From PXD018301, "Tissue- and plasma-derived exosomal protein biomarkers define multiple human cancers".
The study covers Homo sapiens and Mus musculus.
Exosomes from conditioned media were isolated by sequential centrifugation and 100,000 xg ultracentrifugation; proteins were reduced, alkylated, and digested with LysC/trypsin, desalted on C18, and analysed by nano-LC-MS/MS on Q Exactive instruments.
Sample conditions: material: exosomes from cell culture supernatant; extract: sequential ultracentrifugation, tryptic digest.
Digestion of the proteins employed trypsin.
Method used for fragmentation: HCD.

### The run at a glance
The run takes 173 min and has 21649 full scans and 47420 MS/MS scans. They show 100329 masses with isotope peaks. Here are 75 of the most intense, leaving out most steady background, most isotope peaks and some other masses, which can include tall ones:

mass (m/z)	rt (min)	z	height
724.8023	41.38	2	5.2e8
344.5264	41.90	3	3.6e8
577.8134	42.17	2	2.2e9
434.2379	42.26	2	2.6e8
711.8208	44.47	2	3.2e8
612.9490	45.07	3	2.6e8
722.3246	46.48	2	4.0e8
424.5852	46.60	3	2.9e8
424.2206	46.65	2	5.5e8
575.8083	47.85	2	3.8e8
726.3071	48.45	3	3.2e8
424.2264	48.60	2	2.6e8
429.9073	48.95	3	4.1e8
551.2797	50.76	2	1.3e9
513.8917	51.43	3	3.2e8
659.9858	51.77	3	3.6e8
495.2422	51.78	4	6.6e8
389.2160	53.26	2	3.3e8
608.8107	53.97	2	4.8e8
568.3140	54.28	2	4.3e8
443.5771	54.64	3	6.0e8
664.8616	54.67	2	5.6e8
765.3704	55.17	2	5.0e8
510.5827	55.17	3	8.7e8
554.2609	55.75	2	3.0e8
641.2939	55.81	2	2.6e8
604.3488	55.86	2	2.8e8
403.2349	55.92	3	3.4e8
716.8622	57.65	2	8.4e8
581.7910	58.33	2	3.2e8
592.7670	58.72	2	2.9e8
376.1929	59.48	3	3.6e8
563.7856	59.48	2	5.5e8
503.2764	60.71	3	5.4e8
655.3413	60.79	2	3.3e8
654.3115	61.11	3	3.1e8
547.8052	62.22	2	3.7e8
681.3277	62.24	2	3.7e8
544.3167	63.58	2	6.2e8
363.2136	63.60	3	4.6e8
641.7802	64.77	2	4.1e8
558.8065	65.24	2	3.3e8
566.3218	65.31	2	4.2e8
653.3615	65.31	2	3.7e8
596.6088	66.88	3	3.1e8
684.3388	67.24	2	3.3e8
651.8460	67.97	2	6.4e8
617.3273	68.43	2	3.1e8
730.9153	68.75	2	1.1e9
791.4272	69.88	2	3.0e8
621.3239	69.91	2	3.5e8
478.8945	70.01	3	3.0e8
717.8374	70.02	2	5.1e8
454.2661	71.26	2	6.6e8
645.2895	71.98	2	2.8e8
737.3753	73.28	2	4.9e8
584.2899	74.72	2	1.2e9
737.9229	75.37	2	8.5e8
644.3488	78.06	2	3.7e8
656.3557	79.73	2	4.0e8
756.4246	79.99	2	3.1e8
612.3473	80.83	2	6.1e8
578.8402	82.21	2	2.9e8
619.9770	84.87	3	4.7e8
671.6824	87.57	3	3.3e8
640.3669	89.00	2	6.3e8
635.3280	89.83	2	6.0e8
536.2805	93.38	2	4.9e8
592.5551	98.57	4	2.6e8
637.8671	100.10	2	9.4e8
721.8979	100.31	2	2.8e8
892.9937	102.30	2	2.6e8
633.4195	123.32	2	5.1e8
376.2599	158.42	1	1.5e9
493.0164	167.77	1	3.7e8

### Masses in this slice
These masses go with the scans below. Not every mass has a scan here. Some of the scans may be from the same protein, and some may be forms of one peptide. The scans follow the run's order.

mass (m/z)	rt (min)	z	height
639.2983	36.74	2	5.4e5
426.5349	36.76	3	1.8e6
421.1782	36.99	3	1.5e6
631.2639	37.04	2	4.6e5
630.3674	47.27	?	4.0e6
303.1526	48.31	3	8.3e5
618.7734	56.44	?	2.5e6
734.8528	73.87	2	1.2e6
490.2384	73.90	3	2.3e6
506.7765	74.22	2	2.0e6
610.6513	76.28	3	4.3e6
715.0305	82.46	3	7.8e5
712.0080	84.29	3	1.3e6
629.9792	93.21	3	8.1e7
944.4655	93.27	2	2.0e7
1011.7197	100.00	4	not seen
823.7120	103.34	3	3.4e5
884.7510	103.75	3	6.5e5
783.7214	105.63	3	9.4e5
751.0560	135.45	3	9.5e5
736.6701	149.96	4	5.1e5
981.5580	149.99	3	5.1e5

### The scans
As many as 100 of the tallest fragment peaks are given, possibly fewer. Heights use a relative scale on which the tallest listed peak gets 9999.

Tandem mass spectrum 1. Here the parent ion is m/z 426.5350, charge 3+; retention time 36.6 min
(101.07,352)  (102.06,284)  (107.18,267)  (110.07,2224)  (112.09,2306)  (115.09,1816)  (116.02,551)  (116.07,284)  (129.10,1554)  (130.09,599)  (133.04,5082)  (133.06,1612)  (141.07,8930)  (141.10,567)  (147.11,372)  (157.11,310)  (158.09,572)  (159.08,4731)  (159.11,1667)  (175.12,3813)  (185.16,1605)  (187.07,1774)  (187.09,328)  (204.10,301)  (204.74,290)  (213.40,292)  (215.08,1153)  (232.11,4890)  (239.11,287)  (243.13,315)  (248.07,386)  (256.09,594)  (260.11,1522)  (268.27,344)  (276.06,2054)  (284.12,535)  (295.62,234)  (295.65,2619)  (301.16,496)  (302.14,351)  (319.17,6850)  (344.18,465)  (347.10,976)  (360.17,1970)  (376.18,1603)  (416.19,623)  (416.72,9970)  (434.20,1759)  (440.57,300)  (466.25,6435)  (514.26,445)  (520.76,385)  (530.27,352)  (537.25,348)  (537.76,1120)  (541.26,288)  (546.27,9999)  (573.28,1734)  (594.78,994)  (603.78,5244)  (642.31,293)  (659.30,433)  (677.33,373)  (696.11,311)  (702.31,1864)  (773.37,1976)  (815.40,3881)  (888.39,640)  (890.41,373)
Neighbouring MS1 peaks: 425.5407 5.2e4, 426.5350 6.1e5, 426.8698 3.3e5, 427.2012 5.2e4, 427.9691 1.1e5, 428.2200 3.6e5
Possible sequences:
1. AN(deam)C(cam)VLERDGSR | 0.99
Explained peaks: 102.06 imm. E, 112.09 imm. R-NH3, 133.04 imm. C(cam), 157.11 y1-H2O, 158.09 y1-NH3, 159.08 a2, 175.12 y1, 187.07 b2, 232.11 C(cam)V-CO internal, 243.13 LE internal, 248.07 N(deam)C(cam)-CO internal, 260.11 C(cam)V internal, 276.06 N(deam)C(cam) internal, 295.65 y5 2+, 301.16 y3-H2O, 302.14 y3-NH3, 319.17 y3, 347.10 b3, 360.17 y6 2+, 416.19 y4-H2O, 416.72 y7 2+, 434.20 y4, 466.25 y8 2+, 514.26 LERD internal, 537.76 y9-NH3 2+, 546.27 y9 2+, 573.28 y5-NH3, 594.78 y10-H2O 2+, 603.78 y10 2+, 702.31 y6-NH3, 815.40 y7-NH3

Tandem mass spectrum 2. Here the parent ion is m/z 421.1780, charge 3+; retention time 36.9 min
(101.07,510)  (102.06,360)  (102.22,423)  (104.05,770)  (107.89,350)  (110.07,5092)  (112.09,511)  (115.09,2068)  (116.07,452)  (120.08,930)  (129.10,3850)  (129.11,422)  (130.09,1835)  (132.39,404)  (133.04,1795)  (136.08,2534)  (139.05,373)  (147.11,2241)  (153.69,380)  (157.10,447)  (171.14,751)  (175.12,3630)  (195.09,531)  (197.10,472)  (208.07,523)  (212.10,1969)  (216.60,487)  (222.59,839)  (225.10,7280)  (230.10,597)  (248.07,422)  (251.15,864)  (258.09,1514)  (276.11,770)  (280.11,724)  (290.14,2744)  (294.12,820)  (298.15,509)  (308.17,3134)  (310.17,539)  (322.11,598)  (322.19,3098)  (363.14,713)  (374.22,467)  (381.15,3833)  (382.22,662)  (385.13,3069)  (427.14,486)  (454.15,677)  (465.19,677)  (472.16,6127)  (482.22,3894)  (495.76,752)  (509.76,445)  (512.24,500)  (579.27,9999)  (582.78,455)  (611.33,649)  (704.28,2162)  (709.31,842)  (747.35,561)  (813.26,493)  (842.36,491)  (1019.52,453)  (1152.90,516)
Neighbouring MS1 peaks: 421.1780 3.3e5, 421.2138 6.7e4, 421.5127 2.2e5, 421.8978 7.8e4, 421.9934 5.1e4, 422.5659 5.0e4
Possible sequences:
1. SHC(cam)SPNPC(cam)FR | 0.99
Explained peaks: 110.07 imm. H, 112.09 imm. R-NH3, 120.08 imm. F, 133.04 imm. C(cam), 175.12 y1, 197.10 a2, 212.10 PN internal, 225.10 b2, 230.10 PC(cam)-CO internal, 248.07 C(cam)S internal, 258.09 PC(cam) internal, 276.11 b5-H2O 2+, 290.14 y4 2+, 322.19 y2, 385.13 b3, 454.15 b4-H2O, 465.19 y3-NH3, 472.16 b4, 482.22 y3, 579.27 y4

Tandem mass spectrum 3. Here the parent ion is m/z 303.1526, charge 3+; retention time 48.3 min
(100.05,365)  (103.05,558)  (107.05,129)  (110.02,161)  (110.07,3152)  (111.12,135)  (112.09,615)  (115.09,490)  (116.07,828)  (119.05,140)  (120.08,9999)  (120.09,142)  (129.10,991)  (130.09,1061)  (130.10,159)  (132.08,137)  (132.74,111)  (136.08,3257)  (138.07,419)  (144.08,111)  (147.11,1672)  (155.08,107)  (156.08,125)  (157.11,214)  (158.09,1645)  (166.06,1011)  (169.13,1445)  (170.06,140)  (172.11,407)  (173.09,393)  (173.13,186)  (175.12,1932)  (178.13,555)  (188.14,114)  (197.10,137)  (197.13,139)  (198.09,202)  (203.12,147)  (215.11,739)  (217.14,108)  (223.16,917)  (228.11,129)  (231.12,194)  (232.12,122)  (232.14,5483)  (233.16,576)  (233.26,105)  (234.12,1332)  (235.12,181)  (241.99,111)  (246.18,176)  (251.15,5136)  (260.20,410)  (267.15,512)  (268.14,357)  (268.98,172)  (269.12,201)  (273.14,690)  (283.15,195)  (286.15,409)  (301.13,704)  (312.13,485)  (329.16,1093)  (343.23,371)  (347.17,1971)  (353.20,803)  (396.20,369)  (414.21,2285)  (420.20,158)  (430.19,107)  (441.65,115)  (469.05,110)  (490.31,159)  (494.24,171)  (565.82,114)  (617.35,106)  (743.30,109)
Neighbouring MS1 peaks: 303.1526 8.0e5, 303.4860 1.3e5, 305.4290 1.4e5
Possible sequences:
1. LHYFN(deam)GR | 0.98
Explained peaks: 110.07 imm. H, 112.09 imm. R-NH3, 120.08 imm. F, 136.08 imm. Y, 157.11 y1-H2O, 158.09 y1-NH3, 175.12 y1, 215.11 y2-NH3, 223.16 a2, 232.14 y2, 251.15 b2, 273.14 HY-CO internal, 301.13 HY internal, 329.16 y5 2+, 347.17 y3, 396.20 b3-H2O, 414.21 b3, 494.24 y4

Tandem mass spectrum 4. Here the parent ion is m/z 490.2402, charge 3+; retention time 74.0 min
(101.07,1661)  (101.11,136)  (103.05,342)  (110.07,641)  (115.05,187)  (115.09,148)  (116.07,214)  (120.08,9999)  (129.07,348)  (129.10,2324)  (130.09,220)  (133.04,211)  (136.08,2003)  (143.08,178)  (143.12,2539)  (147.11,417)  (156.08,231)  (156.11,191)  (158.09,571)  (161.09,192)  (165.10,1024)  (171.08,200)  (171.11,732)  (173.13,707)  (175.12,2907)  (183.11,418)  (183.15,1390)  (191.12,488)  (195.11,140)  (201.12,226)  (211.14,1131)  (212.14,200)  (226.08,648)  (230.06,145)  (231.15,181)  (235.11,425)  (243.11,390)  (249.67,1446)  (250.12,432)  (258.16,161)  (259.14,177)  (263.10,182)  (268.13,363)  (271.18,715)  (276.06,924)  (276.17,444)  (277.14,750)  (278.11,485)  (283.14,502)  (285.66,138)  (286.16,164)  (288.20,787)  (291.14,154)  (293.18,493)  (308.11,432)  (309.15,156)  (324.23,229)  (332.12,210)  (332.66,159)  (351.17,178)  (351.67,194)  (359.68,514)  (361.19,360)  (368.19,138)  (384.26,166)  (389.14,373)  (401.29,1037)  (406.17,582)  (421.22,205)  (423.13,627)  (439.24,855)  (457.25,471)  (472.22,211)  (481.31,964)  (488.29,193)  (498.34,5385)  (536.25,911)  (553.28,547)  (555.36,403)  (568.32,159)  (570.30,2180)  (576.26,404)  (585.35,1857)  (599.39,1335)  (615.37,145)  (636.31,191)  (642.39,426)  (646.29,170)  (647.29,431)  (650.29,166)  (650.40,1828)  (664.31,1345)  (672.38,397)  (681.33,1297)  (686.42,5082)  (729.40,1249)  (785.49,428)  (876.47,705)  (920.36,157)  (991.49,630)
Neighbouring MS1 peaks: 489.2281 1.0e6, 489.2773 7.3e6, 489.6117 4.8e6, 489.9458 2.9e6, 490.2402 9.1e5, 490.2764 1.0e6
Possible sequences:
1. GLFC(cam)DFGSPANRK | 0.99
Explained peaks: 101.11 imm. K, 120.08 imm. F, 129.10 y1-H2O, 130.09 y1-NH3, 133.04 imm. C(cam), 143.12 a2, 147.11 y1, 171.11 b2, 293.18 y5 2+, 423.13 FC(cam)D internal, 439.24 PANR internal, 488.29 y4, 568.32 y5-NH3, 576.26 y10 2+, 585.35 y5, 672.38 y6, 729.40 y7, 876.47 y8, 991.49 y9
Further peaks fit a co-eluting peptide: KFYNQVSTPLLR (3+, m/z 489.28): 175.12 y1, 276.17 b2, 288.20 y2, 401.29 y3, 498.34 y4, 553.28 b4, 599.39 y5, 681.33 b5, 686.42 y6, 785.49 y7

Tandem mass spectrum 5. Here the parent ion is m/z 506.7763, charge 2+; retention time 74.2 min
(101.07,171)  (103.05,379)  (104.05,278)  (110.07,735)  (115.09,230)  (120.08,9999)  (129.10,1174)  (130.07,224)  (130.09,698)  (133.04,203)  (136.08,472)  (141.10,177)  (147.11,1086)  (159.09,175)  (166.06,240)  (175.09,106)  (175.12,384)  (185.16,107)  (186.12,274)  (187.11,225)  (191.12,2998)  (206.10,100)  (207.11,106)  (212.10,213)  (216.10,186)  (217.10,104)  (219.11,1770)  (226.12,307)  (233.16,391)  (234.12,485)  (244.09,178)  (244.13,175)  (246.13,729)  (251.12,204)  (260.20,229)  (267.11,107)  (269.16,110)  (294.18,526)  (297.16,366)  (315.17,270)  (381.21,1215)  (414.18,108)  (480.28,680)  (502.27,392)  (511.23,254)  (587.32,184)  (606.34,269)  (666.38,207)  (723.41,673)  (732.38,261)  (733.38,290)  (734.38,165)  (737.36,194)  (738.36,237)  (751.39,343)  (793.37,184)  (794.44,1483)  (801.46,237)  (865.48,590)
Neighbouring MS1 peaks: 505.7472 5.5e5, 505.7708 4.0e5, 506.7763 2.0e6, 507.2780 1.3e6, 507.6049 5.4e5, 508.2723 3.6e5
Possible sequences:
1. FAAGSVVSFK | 0.99
Explained peaks: 120.08 imm. F, 129.10 y1-H2O, 130.09 y1-NH3, 147.11 y1, 187.11 SV internal, 191.12 a2, 216.10 AGS internal, 219.11 b2, 226.12 GSV-H2O internal, 244.13 GSV internal, 294.18 y2, 315.17 AGSV internal, 381.21 y3, 480.28 y4, 666.38 y6, 723.41 y7, 794.44 y8, 865.48 y9

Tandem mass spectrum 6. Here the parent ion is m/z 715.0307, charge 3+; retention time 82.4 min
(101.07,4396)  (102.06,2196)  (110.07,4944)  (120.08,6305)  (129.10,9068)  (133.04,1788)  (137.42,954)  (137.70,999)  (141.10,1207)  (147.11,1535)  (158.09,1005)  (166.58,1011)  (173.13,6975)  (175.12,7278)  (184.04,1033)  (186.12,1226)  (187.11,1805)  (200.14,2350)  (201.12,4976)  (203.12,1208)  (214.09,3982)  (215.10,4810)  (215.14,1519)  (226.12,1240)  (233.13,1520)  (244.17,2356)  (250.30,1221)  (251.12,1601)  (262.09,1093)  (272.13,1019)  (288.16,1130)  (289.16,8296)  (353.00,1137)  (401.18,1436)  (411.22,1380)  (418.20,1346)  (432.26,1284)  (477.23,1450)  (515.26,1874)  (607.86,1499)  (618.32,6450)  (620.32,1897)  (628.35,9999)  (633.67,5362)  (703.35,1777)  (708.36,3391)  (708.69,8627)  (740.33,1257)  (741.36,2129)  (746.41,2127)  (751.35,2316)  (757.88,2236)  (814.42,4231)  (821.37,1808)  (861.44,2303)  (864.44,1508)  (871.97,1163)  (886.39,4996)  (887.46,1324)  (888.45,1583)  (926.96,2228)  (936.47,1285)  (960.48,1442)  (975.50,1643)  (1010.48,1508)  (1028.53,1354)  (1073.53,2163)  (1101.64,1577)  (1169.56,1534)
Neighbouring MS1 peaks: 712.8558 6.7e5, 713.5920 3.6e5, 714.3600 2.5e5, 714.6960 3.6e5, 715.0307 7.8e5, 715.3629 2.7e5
Possible sequences:
1. QDRDLEEPINFRLPENR isolated at M+2 | 0.85
Explained peaks: 101.07 a1, 102.06 imm. E, 120.08 imm. F, 158.09 y1-NH3, 175.12 y1, 272.13 y2-NH3, 289.16 y2, 401.18 y3-NH3, 418.20 y3, 515.26 y4, 628.35 y5, 708.36 parent-H2O 3+, 708.69 parent-NH3 3+, 740.33 b6-NH3, 886.39 b7, 926.96 b15 2+, 1028.53 y8-NH3
Further peaks fit a co-eluting peptide: ARPFPDGLAEDIDKGEVSAR (3+, m/z 715.03): 432.26 y4, 618.32 y6, 741.36 b7, 746.41 y7, 861.44 y8, 1169.56 b11

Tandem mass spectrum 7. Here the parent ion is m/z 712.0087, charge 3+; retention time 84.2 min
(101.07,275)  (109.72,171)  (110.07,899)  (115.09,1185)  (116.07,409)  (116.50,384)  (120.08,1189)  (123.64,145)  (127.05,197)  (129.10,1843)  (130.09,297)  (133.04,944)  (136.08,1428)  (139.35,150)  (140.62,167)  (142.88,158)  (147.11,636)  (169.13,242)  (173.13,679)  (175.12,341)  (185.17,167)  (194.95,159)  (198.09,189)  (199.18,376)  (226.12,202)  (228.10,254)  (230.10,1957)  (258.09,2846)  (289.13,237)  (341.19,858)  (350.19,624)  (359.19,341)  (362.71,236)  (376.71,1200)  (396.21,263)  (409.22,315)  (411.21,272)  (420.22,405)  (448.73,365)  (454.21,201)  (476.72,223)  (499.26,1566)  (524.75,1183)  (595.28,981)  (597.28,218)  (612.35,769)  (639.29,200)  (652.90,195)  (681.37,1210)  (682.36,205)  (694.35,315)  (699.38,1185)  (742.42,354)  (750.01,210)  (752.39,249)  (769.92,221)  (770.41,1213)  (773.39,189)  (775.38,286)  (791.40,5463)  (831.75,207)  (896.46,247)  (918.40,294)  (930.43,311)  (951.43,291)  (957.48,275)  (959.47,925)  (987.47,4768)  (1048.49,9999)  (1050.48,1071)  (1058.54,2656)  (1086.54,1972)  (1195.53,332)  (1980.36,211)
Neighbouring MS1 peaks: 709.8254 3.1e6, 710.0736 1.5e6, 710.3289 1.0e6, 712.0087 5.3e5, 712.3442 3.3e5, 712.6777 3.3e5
Possible sequences:
1. RGAVDISAC(cam)GVPC(cam)PVGEFSR | 0.99
Explained peaks: 120.08 imm. F, 133.04 imm. C(cam), 175.12 y1, 230.10 PC(cam)-CO internal, 258.09 PC(cam) internal, 341.19 b7-H2O 2+, 350.19 b7 2+, 376.71 b8-H2O 2+, 396.21 y7 2+, 409.22 y3, 454.21 VPC(cam)P internal, 499.26 b5, 524.75 y9 2+, 595.28 y5, 612.35 b6, 681.37 b7-H2O, 682.36 b7-NH3, 694.35 y6, 699.38 b7, 742.42 a8, 752.39 b8-H2O, 770.41 b8, 773.39 y7-H2O, 791.40 y7, 930.43 b9, 951.43 y8, 959.47 a10, 987.47 b10, 1048.49 y9, 1058.54 a11, 1086.54 b11

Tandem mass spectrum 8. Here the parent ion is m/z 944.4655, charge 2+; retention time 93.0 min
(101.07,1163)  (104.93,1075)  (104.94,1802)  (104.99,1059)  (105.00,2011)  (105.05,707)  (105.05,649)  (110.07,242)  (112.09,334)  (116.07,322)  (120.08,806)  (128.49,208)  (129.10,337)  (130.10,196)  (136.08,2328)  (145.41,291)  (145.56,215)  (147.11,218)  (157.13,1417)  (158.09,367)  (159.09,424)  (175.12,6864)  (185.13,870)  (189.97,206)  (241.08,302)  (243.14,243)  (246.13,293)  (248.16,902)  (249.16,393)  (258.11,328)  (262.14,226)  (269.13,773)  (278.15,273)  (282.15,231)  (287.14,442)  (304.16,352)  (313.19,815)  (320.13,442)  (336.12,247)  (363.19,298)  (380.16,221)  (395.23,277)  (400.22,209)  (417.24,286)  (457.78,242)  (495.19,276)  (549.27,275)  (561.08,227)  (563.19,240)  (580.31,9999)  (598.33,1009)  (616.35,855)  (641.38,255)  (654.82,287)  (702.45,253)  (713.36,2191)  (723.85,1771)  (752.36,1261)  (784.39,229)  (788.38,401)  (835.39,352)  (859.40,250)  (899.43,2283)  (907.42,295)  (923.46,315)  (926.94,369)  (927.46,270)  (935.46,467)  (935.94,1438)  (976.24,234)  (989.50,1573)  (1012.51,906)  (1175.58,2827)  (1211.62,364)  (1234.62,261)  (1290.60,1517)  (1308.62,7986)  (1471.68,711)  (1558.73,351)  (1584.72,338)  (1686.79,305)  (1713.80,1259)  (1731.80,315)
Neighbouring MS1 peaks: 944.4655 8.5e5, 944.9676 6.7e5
Possible sequences:
1. ALQERDYIFGN(deam)YIER | 0.99
Explained peaks: 101.07 imm. Q, 112.09 imm. R-NH3, 120.08 imm. F, 136.08 imm. Y, 157.13 a2, 158.09 y1-NH3, 175.12 y1, 185.13 b2, 243.14 IE internal, 258.11 QE internal, 287.14 y2-NH3, 304.16 y2, 313.19 b3, 320.13 FGN(deam) internal, 400.22 y3-NH3, 417.24 y3, 580.31 y4, 598.33 b5, 654.82 b11 2+, 713.36 b6, 723.85 y11 2+, 752.36 y6, 788.38 y12 2+, 859.40 b7-NH3, 899.43 y7, 935.46 parent-H2O 2+, 935.94 parent-NH3 2+, 989.50 b8, 1012.51 y8, 1175.58 y9, 1290.60 y10, 1308.62 b11, 1471.68 b12, 1558.73 y12-NH3, 1686.79 y13-NH3, 1713.80 b14

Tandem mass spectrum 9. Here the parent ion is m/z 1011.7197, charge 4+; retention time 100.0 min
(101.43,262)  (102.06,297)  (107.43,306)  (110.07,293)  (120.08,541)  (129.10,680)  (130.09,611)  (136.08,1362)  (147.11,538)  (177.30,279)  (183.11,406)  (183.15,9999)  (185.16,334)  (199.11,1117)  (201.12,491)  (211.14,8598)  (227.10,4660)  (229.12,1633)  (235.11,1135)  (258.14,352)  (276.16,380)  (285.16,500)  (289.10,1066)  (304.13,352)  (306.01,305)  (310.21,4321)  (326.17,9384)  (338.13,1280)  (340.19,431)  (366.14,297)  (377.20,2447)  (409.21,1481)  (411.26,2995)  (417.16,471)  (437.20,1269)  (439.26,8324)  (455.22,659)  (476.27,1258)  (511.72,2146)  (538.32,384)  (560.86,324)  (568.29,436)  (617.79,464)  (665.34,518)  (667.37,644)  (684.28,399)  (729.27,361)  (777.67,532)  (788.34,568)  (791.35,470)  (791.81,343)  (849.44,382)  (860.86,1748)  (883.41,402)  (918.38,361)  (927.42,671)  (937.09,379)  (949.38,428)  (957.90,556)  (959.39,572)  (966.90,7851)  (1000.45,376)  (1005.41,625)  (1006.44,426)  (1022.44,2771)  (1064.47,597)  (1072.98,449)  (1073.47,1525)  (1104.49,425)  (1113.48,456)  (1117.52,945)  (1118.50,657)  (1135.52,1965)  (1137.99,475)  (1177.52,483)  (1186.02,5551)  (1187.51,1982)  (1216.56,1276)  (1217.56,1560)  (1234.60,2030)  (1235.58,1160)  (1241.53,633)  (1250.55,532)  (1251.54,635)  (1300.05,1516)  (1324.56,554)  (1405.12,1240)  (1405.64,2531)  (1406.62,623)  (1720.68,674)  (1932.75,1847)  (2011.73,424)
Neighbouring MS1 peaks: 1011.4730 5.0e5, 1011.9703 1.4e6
Possible sequences:
1. YASIC(cam)QQNGLVPIVEPEVIPDGDHDLEHC(triox)QYVTEK | 0.35
Explained peaks: 102.06 imm. E, 110.07 imm. H, 129.10 y1-H2O, 130.09 y1-NH3, 136.08 imm. Y, 147.11 y1, 235.11 b2, 258.14 y2-H2O, 276.16 y2, 285.16 NGL internal, 304.13 b3-H2O, 310.21 LVP internal, 326.17 VEP internal, 377.20 y3, 417.16 C(cam)QQ internal, 439.26 PIVE internal, 455.22 VEPE internal, 476.27 y4, 791.35 y20 3+, 918.38 y7, 1005.41 b9-NH3, 1022.44 b9, 1064.47 y18-H2O 2+, 1073.47 y18 2+, 1117.52 b10-H2O, 1118.50 b10-NH3, 1135.52 b10, 1137.99 y19 2+, 1177.52 y20-H2O 2+, 1216.56 b11-H2O, 1217.56 b11-NH3, 1234.60 b11, 1405.64 y24 2+

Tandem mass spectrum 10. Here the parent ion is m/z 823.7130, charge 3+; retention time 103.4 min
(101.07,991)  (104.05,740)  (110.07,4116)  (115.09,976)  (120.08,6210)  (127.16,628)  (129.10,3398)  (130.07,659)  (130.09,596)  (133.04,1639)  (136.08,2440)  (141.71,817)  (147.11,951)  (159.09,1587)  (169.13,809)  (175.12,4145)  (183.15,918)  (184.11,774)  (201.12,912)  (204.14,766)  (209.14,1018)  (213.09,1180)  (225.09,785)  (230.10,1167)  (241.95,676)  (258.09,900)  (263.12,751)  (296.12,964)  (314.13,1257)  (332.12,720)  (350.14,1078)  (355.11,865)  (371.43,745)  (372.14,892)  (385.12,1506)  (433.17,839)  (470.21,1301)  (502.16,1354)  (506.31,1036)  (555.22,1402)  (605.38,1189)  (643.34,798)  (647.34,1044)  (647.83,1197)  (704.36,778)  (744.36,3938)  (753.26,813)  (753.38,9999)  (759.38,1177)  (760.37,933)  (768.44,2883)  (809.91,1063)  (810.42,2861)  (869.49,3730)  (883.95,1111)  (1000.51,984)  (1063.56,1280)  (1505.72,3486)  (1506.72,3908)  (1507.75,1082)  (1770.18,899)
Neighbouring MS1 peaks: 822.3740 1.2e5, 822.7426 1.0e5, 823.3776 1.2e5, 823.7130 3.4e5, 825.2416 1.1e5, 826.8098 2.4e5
Possible sequences:
1. DPC(cam)EDSFLPDTEGHTYVAFIR | 0.80
2. NPC(cam)EDSFLPDTEGHTYVAFIR isolated at M+1 | 0.10
Explained peaks (top candidate): 110.07 imm. H, 120.08 imm. F, 133.04 imm. C(cam), 136.08 imm. Y, 175.12 y1, 213.09 b2, 230.10 PC(cam)-CO internal, 258.09 PC(cam) internal, 296.12 PDT-H2O internal, 314.13 PDT internal, 332.12 DSF-H2O internal, 350.14 DSF internal, 355.11 b3-H2O, 502.16 b4, 506.31 y4, 605.38 y5, 647.34 y11 2+, 744.36 y13-H2O 2+, 753.38 y13 2+, 768.44 y6, 809.91 y14 2+, 869.49 y7, 1063.56 y9, 1505.72 y13, 1506.72 y13 13C

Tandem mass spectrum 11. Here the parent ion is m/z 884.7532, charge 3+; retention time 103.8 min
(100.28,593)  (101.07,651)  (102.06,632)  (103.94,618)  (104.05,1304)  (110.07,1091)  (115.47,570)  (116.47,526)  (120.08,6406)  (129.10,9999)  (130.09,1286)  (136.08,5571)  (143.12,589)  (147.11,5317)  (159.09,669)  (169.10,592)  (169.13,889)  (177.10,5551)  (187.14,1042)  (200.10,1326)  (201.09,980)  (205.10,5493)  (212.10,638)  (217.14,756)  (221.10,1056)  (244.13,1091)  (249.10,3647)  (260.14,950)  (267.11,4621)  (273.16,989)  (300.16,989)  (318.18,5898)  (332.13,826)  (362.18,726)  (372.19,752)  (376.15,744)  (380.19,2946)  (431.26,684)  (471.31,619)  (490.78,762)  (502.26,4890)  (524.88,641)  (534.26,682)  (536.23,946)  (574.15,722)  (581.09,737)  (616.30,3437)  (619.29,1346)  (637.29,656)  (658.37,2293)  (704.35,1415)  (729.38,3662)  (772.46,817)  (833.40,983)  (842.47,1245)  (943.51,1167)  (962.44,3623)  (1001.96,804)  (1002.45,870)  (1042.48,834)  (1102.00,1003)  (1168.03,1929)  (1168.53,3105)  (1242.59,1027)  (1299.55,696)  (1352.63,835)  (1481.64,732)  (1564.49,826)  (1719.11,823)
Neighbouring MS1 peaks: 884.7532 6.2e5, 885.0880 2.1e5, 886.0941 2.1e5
Possible sequences:
1. AQATDPDSGPNSYIEYTLLNPSGNK | 0.90
Explained peaks: 101.07 imm. Q, 102.06 imm. E, 129.10 y1-H2O, 130.09 y1-NH3, 136.08 imm. Y, 147.11 y1, 200.10 b2, 244.13 y2-NH3, 318.18 y3, 372.19 b4, 502.26 y5, 616.30 y6, 729.38 y7, 842.47 y8, 943.51 y9

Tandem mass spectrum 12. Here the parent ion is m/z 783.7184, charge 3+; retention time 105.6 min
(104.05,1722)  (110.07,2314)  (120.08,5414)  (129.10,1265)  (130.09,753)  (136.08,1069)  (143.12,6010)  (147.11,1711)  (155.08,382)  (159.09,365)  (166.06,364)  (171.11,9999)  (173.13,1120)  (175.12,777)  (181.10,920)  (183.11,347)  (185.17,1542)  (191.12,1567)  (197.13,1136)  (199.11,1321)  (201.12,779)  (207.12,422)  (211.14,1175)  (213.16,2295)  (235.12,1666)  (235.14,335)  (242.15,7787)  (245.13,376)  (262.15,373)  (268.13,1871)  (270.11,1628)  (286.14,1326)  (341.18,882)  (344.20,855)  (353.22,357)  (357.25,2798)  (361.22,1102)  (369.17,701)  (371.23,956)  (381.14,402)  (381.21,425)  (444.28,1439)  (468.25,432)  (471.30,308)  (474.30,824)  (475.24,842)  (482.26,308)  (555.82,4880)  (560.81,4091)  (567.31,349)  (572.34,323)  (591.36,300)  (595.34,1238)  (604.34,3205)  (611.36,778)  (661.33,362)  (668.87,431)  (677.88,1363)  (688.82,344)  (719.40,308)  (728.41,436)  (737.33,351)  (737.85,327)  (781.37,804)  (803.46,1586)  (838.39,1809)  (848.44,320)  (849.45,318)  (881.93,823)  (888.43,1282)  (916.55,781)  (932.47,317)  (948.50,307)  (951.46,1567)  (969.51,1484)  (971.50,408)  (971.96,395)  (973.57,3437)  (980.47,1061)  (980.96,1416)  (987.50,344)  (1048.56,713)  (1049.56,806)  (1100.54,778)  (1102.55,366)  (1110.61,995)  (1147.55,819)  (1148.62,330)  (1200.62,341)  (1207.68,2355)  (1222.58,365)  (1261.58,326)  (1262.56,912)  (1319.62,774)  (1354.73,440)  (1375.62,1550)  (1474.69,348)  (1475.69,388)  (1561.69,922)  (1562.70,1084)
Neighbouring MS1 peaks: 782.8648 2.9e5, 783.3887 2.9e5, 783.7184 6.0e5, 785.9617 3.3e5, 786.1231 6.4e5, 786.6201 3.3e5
Possible sequences:
1. GIAFPTSISVNN(deam)C(cam)VC(cam)HFSPLK | 0.15
2. GIAFPTSISVNNC(cam)VC(cam)HFSPLK isolated at M+1 | 0.05
3. GIAFPTSISVN(deam)NC(cam)VC(cam)HFSPLK | 0.05
Explained peaks (top candidate): 110.07 imm. H, 120.08 imm. F, 129.10 y1-H2O, 130.09 y1-NH3, 143.12 a2, 147.11 y1, 171.11 b2, 173.13 SI-CO internal, 181.10 PT-H2O internal, 183.11 SI-H2O internal, 199.11 PT internal, 201.12 SI internal, 211.14 PL internal, 242.15 b3, 245.13 FP internal, 268.13 PTS-H2O internal, 286.14 PTS internal, 357.25 y3, 444.28 y4, 591.36 y5, 688.82 y11 2+, 728.41 y6, 838.39 y14 2+, 881.93 y15 2+, 888.43 y7, 969.51 y8-H2O, 971.96 y17-H2O 2+, 980.96 y17 2+, 987.50 y8, 1147.55 y9, 1262.56 y10, 1475.69 y12, 1562.70 y13

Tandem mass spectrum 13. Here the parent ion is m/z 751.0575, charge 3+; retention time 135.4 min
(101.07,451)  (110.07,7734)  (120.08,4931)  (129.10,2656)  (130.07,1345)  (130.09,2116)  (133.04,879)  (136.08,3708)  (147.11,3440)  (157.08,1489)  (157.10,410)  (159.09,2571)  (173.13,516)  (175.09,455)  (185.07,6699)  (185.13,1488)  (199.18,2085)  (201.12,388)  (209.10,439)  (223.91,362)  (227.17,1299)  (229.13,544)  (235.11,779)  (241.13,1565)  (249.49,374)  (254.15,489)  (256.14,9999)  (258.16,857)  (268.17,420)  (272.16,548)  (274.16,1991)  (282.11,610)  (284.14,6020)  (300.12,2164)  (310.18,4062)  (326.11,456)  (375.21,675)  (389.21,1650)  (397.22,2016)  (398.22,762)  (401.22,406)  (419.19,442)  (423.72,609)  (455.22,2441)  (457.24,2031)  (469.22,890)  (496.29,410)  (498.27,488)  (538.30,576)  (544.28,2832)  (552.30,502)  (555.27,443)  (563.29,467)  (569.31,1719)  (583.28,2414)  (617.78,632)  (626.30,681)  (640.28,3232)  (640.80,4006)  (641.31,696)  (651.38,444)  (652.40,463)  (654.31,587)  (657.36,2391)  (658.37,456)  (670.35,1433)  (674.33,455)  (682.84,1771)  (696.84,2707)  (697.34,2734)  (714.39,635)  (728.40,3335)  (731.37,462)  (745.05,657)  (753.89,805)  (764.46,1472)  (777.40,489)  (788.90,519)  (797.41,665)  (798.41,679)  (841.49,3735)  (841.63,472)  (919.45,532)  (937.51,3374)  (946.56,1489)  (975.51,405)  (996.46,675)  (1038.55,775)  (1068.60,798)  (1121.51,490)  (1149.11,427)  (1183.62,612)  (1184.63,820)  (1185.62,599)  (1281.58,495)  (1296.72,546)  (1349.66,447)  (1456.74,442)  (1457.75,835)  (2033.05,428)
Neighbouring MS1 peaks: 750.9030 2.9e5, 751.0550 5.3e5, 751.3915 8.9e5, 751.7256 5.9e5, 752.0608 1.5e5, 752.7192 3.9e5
Possible sequences: not identified

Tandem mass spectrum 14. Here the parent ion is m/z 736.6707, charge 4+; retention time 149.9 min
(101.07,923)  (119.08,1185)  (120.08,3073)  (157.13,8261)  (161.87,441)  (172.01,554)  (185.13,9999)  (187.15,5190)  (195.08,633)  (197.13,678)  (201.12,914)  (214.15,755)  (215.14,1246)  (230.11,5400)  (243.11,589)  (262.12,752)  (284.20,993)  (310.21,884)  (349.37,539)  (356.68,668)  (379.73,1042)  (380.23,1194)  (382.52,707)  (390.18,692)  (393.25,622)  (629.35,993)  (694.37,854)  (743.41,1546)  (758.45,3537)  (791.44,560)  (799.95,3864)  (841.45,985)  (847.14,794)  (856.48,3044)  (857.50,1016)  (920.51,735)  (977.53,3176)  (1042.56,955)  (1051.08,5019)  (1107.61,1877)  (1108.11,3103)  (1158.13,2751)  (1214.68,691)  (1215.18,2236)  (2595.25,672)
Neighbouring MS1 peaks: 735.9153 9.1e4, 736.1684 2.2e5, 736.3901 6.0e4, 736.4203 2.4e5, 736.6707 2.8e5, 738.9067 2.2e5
Possible sequences:
1. ALVTQLTLFNQILVELRDDIRDQVK isolated at M+3 | 0.98
Explained peaks: 101.07 imm. Q, 120.08 imm. F, 157.13 a2, 185.13 b2, 187.15 LT-CO internal, 197.13 LT-H2O internal, 201.12 VT internal, 215.14 LT internal, 230.11 TQ internal, 243.11 NQ internal, 262.12 FN internal, 284.20 b3, 379.73 y6 2+, 380.23 y6 2+ 13C, 390.18 FNQ internal, 629.35 y10 2+, 743.41 y12 2+, 758.45 y6, 791.44 y13-NH3 2+, 799.95 y13 2+, 856.48 y14 2+, 920.51 y15 2+, 977.53 y16 2+, 1042.56 y17-NH3 2+, 1051.08 y17 2+, 1107.61 y18 2+, 1108.11 y18 2+ 13C, 1158.13 y19 2+, 1214.68 y20 2+, 1215.18 y20 2+ 13C

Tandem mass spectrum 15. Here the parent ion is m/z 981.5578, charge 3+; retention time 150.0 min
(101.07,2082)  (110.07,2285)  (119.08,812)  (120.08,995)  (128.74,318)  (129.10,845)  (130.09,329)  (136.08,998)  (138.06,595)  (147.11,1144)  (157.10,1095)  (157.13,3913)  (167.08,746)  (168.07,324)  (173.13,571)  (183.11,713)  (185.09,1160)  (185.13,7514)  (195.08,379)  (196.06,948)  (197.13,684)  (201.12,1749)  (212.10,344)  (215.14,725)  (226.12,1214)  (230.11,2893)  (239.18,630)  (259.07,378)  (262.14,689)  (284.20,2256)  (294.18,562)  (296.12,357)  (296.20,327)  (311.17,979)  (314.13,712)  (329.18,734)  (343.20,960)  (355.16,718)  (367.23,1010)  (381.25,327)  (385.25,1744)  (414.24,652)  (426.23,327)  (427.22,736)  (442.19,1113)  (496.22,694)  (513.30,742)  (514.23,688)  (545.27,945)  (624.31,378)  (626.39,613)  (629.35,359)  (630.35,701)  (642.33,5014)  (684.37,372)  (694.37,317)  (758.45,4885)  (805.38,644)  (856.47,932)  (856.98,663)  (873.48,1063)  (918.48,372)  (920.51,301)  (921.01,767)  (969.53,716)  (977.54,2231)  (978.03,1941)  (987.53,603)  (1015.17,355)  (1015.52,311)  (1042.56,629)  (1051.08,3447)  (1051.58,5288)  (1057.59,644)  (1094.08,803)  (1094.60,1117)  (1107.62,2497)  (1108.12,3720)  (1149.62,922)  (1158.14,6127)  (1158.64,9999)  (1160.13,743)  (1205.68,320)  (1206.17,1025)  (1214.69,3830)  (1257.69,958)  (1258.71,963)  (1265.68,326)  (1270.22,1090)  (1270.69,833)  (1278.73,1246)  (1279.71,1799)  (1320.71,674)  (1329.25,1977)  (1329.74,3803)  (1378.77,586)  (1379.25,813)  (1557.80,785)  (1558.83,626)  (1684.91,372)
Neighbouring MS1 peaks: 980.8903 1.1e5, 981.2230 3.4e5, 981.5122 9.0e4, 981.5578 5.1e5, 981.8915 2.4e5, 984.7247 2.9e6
Possible sequences:
1. ALVTQLTLFNQILVELRDDIRDQVK isolated at M+2 | 0.99
Explained peaks: 101.07 imm. Q, 120.08 imm. F, 129.10 y1-H2O, 130.09 y1-NH3, 147.11 y1, 157.13 a2, 173.13 VT-CO internal, 183.11 VT-H2O internal, 185.13 b2, 197.13 LT-H2O internal, 201.12 VT internal, 212.10 TQ-H2O internal, 215.14 LT internal, 230.11 TQ internal, 284.20 b3, 311.17 VTQ-H2O internal, 329.18 VTQ internal, 343.20 TQL internal, 367.23 b4-H2O, 385.25 b4, 513.30 b5, 626.39 b6, 629.35 y10 2+, 758.45 y6, 856.47 y7-NH3, 873.48 y7, 920.51 y15 2+, 921.01 y15 2+ 13C, 977.54 y16 2+, 1042.56 y17-NH3 2+, 1051.08 y17 2+, 1051.58 y17 2+ 13C, 1107.62 y18 2+, 1108.12 y18 2+ 13C, 1149.62 y19-NH3 2+, 1158.14 y19 2+, 1158.64 y19 2+ 13C, 1205.68 y20-H2O 2+, 1206.17 y20-NH3 2+, 1214.69 y20 2+, 1257.69 y10, 1270.22 y21-NH3 2+, 1278.73 y21 2+, 1320.71 y22-NH3 2+, 1329.25 y22 2+, 1329.74 y22 2+ 13C, 1378.77 y23 2+

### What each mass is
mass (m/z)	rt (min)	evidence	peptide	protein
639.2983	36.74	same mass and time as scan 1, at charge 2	AN(deam)C(cam)VLERDGSR	Comp
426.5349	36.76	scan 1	AN(deam)C(cam)VLERDGSR	Comp
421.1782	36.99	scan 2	SHC(cam)SPNPC(cam)FR	THBS3
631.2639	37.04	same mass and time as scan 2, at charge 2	SHC(cam)SPNPC(cam)FR	THBS3
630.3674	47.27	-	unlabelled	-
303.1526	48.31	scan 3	LHYFN(deam)GR	GSTA3
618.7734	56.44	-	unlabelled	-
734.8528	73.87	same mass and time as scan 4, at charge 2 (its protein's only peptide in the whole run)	GLFC(cam)DFGSPANRK	Ccn2 (rests on one peptide)
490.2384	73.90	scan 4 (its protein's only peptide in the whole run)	GLFC(cam)DFGSPANRK	Ccn2 (rests on one peptide)
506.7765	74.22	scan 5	FAAGSVVSFK	Svep1
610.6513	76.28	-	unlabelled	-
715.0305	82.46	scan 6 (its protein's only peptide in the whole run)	QDRDLEEPINFRLPENR isolated at M+2	IL1RAP (rests on one peptide)
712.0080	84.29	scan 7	RGAVDISAC(cam)GVPC(cam)PVGEFSR	Svep1
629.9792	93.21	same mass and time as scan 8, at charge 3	ALQERDYIFGN(deam)YIER	ITIH3
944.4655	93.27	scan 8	ALQERDYIFGN(deam)YIER	ITIH3
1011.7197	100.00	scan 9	YASIC(cam)QQNGLVPIVEPEVIPDGDHDLEHC(triox)QYVTEK (only a guess)	ALDOB, if the peptide is right
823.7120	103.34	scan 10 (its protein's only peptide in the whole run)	DPC(cam)EDSFLPDTEGHTYVAFIR (uncertain)	Pomgnt1, if the peptide is right (rests on one peptide)
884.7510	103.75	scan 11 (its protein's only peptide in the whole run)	AQATDPDSGPNSYIEYTLLNPSGNK	Fat4 (rests on one peptide)
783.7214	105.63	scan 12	GIAFPTSISVNN(deam)C(cam)VC(cam)HFSPLK (only a guess)	PA2G4, if the peptide is right
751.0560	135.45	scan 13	unlabelled	-
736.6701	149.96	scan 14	ALVTQLTLFNQILVELRDDIRDQVK isolated at M+3	THBS3
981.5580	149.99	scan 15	ALVTQLTLFNQILVELRDDIRDQVK isolated at M+2	THBS3

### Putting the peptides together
- Scans 2, 14 and 15: 2 peptides of Thrombospondin-3 (THBS3, P49746). These scans cover residues 230-254 and 276-285 of its 956 residues.
- Scans 5 and 7: 2 peptides of Sushi, von Willebrand factor type A, EGF and pentraxin domain-containing protein 1 (Svep1, A2AVA0, Mus musculus). These scans cover residues 1097-1116 and 2101-2110 of its 3567 residues.